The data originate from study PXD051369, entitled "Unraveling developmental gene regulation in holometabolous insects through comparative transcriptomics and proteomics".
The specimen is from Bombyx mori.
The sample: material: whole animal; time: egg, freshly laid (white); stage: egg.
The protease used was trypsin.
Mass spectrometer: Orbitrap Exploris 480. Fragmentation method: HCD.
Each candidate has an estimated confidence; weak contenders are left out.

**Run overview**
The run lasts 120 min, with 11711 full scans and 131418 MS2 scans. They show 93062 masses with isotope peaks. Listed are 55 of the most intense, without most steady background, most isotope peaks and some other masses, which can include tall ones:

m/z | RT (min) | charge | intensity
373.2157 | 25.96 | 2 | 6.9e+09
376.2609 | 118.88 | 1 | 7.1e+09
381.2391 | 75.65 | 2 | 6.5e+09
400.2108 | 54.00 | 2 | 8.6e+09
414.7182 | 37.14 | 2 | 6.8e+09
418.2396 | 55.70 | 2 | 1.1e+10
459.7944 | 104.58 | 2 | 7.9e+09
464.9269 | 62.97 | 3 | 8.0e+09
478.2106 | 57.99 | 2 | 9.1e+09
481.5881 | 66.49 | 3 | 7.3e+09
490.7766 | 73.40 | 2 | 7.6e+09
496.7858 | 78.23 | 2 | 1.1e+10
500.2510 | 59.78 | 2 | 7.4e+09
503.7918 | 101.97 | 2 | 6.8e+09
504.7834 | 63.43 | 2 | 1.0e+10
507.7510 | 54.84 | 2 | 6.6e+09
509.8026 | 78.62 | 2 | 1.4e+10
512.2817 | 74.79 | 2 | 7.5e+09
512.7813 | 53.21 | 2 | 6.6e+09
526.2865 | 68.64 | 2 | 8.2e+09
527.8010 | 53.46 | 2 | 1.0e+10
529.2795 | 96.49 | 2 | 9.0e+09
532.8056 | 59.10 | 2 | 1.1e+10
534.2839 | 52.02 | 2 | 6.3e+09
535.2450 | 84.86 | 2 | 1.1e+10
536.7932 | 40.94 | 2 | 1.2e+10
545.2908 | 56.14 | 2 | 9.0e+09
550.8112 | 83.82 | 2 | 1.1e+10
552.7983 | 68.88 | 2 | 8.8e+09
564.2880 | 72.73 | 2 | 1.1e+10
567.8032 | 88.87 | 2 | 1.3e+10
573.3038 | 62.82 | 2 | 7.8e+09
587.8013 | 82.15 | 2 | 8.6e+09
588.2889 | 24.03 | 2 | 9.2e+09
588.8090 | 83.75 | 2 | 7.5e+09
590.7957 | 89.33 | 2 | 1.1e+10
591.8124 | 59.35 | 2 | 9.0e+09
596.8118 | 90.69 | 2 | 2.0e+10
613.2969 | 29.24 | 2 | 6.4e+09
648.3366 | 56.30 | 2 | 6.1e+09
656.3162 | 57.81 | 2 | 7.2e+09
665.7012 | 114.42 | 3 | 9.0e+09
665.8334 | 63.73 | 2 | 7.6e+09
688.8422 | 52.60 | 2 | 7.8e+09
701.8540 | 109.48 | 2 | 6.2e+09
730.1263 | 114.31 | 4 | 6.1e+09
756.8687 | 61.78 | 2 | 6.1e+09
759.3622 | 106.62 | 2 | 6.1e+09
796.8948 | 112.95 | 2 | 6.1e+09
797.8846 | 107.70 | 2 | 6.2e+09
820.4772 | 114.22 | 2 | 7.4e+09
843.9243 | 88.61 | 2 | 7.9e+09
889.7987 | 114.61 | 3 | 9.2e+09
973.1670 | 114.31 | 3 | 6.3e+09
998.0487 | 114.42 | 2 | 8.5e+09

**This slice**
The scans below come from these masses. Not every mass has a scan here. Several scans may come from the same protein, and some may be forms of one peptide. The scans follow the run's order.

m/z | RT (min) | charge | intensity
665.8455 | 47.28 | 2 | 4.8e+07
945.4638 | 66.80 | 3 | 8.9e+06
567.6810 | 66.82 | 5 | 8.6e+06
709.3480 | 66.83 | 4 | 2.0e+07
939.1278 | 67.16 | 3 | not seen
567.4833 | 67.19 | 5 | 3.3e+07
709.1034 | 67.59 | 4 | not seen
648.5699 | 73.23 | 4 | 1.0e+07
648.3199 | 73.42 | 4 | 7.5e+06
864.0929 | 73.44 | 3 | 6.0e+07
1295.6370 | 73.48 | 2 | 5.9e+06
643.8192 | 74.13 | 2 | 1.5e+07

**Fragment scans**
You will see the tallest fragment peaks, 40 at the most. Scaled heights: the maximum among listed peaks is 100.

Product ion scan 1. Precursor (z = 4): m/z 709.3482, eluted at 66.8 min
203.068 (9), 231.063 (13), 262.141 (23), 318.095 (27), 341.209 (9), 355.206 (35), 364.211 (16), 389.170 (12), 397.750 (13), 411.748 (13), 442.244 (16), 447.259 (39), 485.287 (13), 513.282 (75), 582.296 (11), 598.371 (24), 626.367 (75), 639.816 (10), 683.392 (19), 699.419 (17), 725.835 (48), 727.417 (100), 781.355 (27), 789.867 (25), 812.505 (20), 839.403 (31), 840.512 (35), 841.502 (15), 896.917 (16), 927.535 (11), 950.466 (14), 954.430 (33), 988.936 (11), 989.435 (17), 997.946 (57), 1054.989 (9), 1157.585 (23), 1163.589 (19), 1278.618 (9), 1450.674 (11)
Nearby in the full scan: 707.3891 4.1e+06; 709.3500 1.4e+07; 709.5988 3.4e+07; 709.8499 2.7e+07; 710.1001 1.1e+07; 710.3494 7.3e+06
Annotated peaks:
203.068 internal-SN[+0.9840]
231.063 internal-N[+0.9840]D
262.141 y2
318.095 internal-SN[+0.9840]D
355.206 b7-H2O 2+
364.211 b7 2+
411.748 b8-H2O 2+
442.244 b4
447.259 y4
485.287 a5
513.282 b5
582.296 y11 2+
598.371 a6
626.367 b6
639.816 y12 2+
699.419 a7
725.835 y14 2+
727.417 b7
781.355 y15-NH3 2+
789.867 y15 2+
839.403 y16 2+
896.917 y17 2+
927.535 b9
950.466 y9
954.430 y18 2+
988.936 y19-H2O 2+
989.435 y19-NH3 2+
997.946 y19 2+
1157.585 b11
1163.589 y11
1278.618 y12
1450.674 y14
Peptide: RDGLALTLSN[+0.9840]DVQGDDGRPAYGDGKDK - high, 99%
Source protein: Low molecular mass lipoprotein 3 (LP3, Q00802)

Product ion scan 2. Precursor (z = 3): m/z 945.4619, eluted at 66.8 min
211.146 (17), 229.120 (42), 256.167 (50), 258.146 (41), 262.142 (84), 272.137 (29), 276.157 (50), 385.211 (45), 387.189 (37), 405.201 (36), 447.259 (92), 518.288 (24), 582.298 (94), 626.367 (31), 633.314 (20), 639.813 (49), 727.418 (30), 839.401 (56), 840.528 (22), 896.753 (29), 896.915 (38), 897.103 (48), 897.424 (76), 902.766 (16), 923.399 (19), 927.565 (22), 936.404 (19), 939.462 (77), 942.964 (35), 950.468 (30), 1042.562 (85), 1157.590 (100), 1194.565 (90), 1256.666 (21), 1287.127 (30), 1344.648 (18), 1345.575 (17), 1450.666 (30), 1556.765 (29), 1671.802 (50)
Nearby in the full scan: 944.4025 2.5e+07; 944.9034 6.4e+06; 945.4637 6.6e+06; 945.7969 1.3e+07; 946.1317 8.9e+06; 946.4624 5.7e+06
Same neutral mass as scan 1, at another charge and at about the same time. Shared peaks include that scan's y2, y4, y9, y11 2+, y12 2+, y14, y16 2+ and y17 2+.
Annotated peaks:
262.142 y2
272.137 b2
447.259 y4
582.298 y11 2+
626.367 b6
639.813 y12 2+
727.418 b7
839.401 y16 2+
896.915 y17 2+
897.424 y17 2+ isotope
939.462 parent-H2O 3+
942.964 b18 2+
950.468 y9
1042.562 b10
1157.590 b11
1194.565 b23 2+
1256.666 b12
1287.127 b25 2+
1344.648 b26 2+
1450.666 y14
1556.765 b15
1671.802 b16
Peptide: RDGLALTLSN[+0.9840]DVQGDDGRPAYGDGKDK - high, 99%
Source protein: Low molecular mass lipoprotein 3 (LP3, Q00802)

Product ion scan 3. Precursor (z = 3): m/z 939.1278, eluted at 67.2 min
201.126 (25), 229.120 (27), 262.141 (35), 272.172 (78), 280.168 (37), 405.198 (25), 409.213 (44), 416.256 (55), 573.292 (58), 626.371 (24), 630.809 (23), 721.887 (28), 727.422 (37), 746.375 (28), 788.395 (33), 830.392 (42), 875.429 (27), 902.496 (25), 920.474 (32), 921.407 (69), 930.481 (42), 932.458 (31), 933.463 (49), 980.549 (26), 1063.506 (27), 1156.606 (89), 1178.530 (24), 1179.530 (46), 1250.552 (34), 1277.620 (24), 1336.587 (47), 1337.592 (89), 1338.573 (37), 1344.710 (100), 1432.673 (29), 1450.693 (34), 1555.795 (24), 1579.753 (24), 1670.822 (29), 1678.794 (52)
Annotated peaks:
262.141 y2
573.292 y11 2+
626.371 b6
630.809 y12 2+
727.422 b7
830.392 y16 2+
932.458 y9
933.463 parent-NH3 3+
1156.606 b11
1277.620 b25 2+
1432.673 y14
1555.795 b15
1670.822 b16
Peptide: RDGLALTLSNDVQGDDGRPAYGD[-18.0106]GKDK - very low, 30%; RDGLALTLSNDVQGDDGRPAYGDGKD[-18.0106]K - very low, 5%; something else - medium, 65%
Same sequence; the site is what is uncertain.
Source protein: Low molecular mass lipoprotein 3 (LP3, Q00802), if the peptide is right

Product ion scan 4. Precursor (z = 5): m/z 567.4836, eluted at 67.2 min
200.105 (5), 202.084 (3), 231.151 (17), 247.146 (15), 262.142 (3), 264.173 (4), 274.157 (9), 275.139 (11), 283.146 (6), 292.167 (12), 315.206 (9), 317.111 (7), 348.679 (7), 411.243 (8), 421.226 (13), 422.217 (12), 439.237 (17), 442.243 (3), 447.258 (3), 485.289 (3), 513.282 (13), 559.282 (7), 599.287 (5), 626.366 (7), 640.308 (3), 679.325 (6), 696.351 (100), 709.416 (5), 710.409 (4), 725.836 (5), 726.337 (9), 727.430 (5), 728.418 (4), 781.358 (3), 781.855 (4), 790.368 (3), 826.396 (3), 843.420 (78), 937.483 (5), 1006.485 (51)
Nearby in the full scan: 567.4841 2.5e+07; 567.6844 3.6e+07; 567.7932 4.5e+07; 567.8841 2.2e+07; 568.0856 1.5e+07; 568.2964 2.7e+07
Compared with scan 1, the neutral mass is about 0.98 Da lighter. Shared peaks include that scan's b4, b5, b6, y2, y4 and y14 2+.
Annotated peaks:
262.142 y2
442.243 b4
447.258 y4
485.289 a5
513.282 b5
626.366 b6
725.836 y14 2+
726.337 y14 2+ isotope
781.358 y15-NH3 2+
781.855 y15-NH3 2+ isotope
Peptide: RDGLALTLSNDVQGDDGRPAYGDGKDK - low, 60%; something else - low, 40%
Source protein: Low molecular mass lipoprotein 3 (LP3, Q00802), if the peptide is right
Likely interfering peptide: KYFPYNFR (2+), giving b2 292.167, b3 439.237, y5 696.351, y6 843.420, y7 1006.485

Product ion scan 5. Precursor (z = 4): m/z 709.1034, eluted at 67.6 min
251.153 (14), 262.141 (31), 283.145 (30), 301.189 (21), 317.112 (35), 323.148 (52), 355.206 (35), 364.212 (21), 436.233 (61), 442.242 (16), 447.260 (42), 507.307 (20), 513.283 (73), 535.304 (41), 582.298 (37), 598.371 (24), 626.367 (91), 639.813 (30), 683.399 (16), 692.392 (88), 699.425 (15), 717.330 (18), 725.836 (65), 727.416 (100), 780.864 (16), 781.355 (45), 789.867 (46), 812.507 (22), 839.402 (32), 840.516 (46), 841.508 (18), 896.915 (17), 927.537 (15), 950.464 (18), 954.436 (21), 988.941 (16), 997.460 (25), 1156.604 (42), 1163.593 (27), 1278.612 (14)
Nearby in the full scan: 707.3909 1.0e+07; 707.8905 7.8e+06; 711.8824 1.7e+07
Relative to scan 1, this peptide measures about 0.98 Da lighter. Shared peaks include that scan's y11, y11 2+, y12, y12 2+, y14 2+, y15 2+, y16 2+ and y17 2+. Moved by the same mass, divided by the ion's charge: scan 1's b11 to 1156.604, y19 2+ to 997.460.
Annotated peaks:
262.141 y2
317.112 internal-SND
355.206 b7-H2O 2+
364.212 b7 2+
442.242 b4
447.260 y4
513.283 b5
582.298 y11 2+
598.371 a6
626.367 b6
639.813 y12 2+
699.425 a7
717.330 y14-NH3 2+
725.836 y14 2+
727.416 b7
780.864 y15-H2O 2+
781.355 y15-NH3 2+
789.867 y15 2+
839.402 y16 2+
896.915 y17 2+
927.537 b9
950.464 y9
988.941 y19-NH3 2+
997.460 y19 2+
1156.604 b11
1163.593 y11
1278.612 y12
Peptide: RDGLALTLSNDVQGDDGRPAYGDGKDK - high, 99%
Source protein: Low molecular mass lipoprotein 3 (LP3, Q00802)

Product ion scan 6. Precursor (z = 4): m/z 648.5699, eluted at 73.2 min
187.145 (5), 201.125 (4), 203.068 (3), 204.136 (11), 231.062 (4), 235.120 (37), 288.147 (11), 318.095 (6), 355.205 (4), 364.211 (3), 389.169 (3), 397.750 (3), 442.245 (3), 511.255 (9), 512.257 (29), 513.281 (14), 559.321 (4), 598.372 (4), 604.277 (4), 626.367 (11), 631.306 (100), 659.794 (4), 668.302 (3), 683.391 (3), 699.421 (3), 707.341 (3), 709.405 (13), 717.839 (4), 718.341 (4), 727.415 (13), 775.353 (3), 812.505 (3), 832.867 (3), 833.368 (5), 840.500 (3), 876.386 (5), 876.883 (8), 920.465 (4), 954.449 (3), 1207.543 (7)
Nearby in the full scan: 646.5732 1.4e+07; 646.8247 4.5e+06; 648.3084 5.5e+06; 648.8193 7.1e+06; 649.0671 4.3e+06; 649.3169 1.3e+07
Relative to scan 1, the neutral mass is about 243.11 Da lighter. Recurring here: that scan's b4, b5, b6, b7 and b7 2+. Moved by the same mass, divided by the ion's charge: scan 1's y9 to 707.341 (y7 here), y11 to 920.465 (y9 here), y14 to 1207.543 (y12 here), y14 2+ to 604.277 (y12 2+ here), y15 2+ to 668.302 (y13 2+ here).
Annotated peaks:
204.136 y2
318.095 internal-SN[+0.9840]D
355.205 b7-H2O 2+
364.211 b7 2+
442.245 b4
513.281 b5
598.372 a6
604.277 y12 2+
626.367 b6
659.794 y13-NH3 2+
668.302 y13 2+
699.421 a7
707.341 y7
709.405 b7-H2O
717.839 y14 2+
718.341 y14 2+ isotope
727.415 b7
775.353 y15 2+
812.505 a8
832.867 y16 2+
833.368 y16 2+ isotope
840.500 b8
876.386 y17 2+
876.883 y17 2+ isotope
920.465 y9
1207.543 y12
Peptide: RDGLALTLSN[+0.9840]DVQGDDGRPAYGDGK - fairly high, 95%
Source protein: Low molecular mass lipoprotein 3 (LP3, Q00802)

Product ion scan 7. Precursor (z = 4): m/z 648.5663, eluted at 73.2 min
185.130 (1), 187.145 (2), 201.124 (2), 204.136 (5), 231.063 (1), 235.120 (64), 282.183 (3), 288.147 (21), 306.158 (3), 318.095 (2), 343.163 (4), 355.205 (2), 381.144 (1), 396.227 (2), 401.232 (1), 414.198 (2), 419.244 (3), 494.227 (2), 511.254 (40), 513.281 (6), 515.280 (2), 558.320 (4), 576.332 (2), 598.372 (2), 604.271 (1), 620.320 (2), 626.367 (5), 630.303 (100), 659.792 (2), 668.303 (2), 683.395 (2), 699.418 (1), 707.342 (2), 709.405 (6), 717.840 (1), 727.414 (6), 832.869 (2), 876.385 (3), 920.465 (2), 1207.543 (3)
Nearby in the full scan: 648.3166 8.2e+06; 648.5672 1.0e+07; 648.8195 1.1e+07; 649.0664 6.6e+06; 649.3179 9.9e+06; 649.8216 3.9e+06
The same precursor as scan 6 and at about the same time. Recurring here: scan 6's y7, y9, y12, y12 2+, y13 2+, y14 2+, y16 2+ and y17 2+.
Annotated peaks:
204.136 y2
355.205 b7-H2O 2+
513.281 b5
598.372 a6
604.271 y12 2+
620.320 b12-NH3 2+
626.367 b6
659.792 y13-NH3 2+
668.303 y13 2+
699.418 a7
707.342 y7
709.405 b7-H2O
717.840 y14 2+
727.414 b7
832.869 y16 2+
876.385 y17 2+
920.465 y9
1207.543 y12
Peptide: RDGLALTLSN[+0.9840]DVQGDDGRPAYGDGK - fairly high, 85%; something else - very low, 15%
Source protein: Low molecular mass lipoprotein 3 (LP3, Q00802)

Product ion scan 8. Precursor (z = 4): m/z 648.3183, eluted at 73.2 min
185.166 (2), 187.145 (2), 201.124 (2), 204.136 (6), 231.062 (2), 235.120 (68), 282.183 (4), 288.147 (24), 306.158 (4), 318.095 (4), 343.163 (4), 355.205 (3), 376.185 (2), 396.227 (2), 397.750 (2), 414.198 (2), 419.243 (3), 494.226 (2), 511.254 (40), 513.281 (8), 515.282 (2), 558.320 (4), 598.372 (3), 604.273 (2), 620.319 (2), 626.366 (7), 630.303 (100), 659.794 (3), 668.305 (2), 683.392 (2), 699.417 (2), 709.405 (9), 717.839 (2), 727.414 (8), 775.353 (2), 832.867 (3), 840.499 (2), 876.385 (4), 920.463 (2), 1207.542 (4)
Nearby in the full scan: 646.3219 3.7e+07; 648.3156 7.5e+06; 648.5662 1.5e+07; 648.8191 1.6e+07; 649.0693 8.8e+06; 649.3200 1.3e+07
Against scan 7, this peptide measures about 0.99 Da lighter. Recurring here: that scan's b6, b7, y2, y9, y12, y12 2+, y13 2+ and y14 2+.
Annotated peaks:
204.136 y2
355.205 b7-H2O 2+
376.185 y4
513.281 b5
598.372 a6
604.273 y12 2+
626.366 b6
659.794 y13-NH3 2+
668.305 y13 2+
699.417 a7
709.405 b7-H2O
717.839 y14 2+
727.414 b7
775.353 y15 2+
840.499 b8
920.463 y9
1207.542 y12
Peptide: RDGLALTLSNDVQGDDGRPAYGDGK - fairly high, 90%
Source protein: Low molecular mass lipoprotein 3 (LP3, Q00802)

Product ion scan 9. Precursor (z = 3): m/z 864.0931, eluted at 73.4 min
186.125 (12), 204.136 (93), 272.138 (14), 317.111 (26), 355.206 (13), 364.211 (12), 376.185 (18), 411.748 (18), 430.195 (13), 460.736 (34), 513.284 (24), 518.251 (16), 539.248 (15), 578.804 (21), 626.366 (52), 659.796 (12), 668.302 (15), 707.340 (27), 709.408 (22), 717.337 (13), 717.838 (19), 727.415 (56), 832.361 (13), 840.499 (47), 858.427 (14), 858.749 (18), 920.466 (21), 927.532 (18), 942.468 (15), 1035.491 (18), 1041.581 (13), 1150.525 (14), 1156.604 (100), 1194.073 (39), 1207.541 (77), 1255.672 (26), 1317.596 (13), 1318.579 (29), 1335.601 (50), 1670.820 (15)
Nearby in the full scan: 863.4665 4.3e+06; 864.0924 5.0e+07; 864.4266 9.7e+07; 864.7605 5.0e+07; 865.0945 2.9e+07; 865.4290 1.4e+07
Same neutral mass as scan 8, in a different charge state and at about the same time. Shared peaks include that scan's b7, b8, y2, y4, y9, y12, y13 2+ and y14 2+.
Annotated peaks:
186.125 y2-H2O
204.136 y2
272.138 b2
317.111 internal-SND
355.206 b7-H2O 2+
364.211 b7 2+
376.185 y4
411.748 b8-H2O 2+
430.195 internal-LSND
460.736 y9 2+
513.284 b5
518.251 y10 2+
539.248 y5
578.804 b11 2+
626.366 b6
659.796 y13-NH3 2+
668.302 y13 2+
707.340 y7
709.408 b7-H2O
717.838 y14 2+
727.415 b7
840.499 b8
920.466 y9
927.532 b9
942.468 b18 2+
1035.491 y10
1041.581 b10
1150.525 y11
1156.604 b11
1194.073 b23 2+
1207.541 y12
1255.672 b12
1317.596 y13-H2O
1318.579 y13-NH3
1335.601 y13
1670.820 b16
Peptide: RDGLALTLSNDVQGDDGRPAYGDGK - high, 99%
Source protein: Low molecular mass lipoprotein 3 (LP3, Q00802)

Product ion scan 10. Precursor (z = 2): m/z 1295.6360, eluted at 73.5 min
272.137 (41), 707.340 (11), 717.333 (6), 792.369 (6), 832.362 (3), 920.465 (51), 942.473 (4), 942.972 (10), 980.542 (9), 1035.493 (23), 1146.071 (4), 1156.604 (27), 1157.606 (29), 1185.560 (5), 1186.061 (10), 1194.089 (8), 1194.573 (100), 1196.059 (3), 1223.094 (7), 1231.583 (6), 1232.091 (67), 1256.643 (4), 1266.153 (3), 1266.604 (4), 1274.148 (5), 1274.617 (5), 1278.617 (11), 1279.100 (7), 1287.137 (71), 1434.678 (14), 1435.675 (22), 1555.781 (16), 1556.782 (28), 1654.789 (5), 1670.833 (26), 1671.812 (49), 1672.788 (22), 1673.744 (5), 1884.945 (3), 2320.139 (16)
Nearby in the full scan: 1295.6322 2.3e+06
The same neutral mass as scan 9, in a different charge state and at about the same time. Shared peaks include scan 9's b2, b11, b18 2+, y7, y9 and y10.
Annotated peaks:
272.137 b2
707.340 y7
920.465 y9
942.473 b18 2+
1035.493 y10
1156.604 b11
1157.606 b11 isotope
1185.560 b23-NH3 2+
1186.061 b23-NH3 2+ isotope
1434.678 y14
1435.675 y14 isotope
1555.781 b15
1556.782 b15 isotope
Peptide: RDGLALTLSNDVQGDDGRPAYGDGK - fairly high, 90%
Source protein: Low molecular mass lipoprotein 3 (LP3, Q00802)

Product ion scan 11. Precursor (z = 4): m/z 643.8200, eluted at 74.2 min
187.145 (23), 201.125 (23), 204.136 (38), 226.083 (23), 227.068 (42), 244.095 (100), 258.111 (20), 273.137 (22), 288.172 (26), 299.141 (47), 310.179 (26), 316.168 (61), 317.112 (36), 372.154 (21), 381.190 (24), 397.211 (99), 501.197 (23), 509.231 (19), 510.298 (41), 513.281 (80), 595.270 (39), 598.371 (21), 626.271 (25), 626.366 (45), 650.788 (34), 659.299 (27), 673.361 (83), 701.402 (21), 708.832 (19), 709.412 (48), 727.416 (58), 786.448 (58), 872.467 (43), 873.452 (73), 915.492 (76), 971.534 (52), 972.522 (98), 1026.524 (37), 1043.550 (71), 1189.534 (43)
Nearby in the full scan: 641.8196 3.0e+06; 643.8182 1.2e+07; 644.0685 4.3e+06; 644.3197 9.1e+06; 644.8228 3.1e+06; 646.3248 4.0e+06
Annotated peaks:
204.136 y2
317.112 internal-SND
513.281 b5
595.270 y12 2+
598.371 a6
626.366 b6
650.788 y13-NH3 2+
659.299 y13 2+
708.832 y14 2+
709.412 b7-H2O
727.416 b7
1026.524 b20 2+
1189.534 y12
Peptide: RDGLALTLSNDVQGDDGRPAYGD[-18.0106]GK - very low, 20%; RDGLALTLSNDVQGD[-18.0106]DGRPAYGDGK - very low, 5%; RDGLALTLSNDVQGDD[-18.0106]GRPAYGDGK - very low, 5%; something else - medium, 70%
Same sequence; the site is what is uncertain.
Source protein: Low molecular mass lipoprotein 3 (LP3, Q00802), if the peptide is right

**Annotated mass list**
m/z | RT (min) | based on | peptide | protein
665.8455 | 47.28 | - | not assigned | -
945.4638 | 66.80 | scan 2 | RDGLALTLSN[+0.9840]DVQGDDGRPAYGDGKDK | LP3
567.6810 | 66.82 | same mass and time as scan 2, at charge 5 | RDGLALTLSN[+0.9840]DVQGDDGRPAYGDGKDK | LP3
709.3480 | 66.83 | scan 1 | RDGLALTLSN[+0.9840]DVQGDDGRPAYGDGKDK | LP3
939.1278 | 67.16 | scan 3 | RDGLALTLSNDVQGDDGRPAYGD[-18.0106]GKDK (only a guess) | LP3, if the peptide is right
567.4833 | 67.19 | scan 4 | RDGLALTLSNDVQGDDGRPAYGDGKDK (uncertain) | LP3, if the peptide is right
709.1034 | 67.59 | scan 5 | RDGLALTLSNDVQGDDGRPAYGDGKDK | LP3
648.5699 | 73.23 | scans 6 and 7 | RDGLALTLSN[+0.9840]DVQGDDGRPAYGDGK | LP3
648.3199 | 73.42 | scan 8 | RDGLALTLSNDVQGDDGRPAYGDGK | LP3
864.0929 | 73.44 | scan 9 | RDGLALTLSNDVQGDDGRPAYGDGK | LP3
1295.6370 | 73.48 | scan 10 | RDGLALTLSNDVQGDDGRPAYGDGK | LP3
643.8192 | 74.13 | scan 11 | RDGLALTLSNDVQGDDGRPAYGD[-18.0106]GK (only a guess) | LP3, if the peptide is right

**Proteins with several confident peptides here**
- Scans 1, 2, 5, 6, 7, 8, 9 and 10: 2 peptides of Low molecular mass lipoprotein 3 (LP3, Q00802). These scans cover residues 113-139 of its 256 residues. Scans 3, 4 and 11 may belong here too.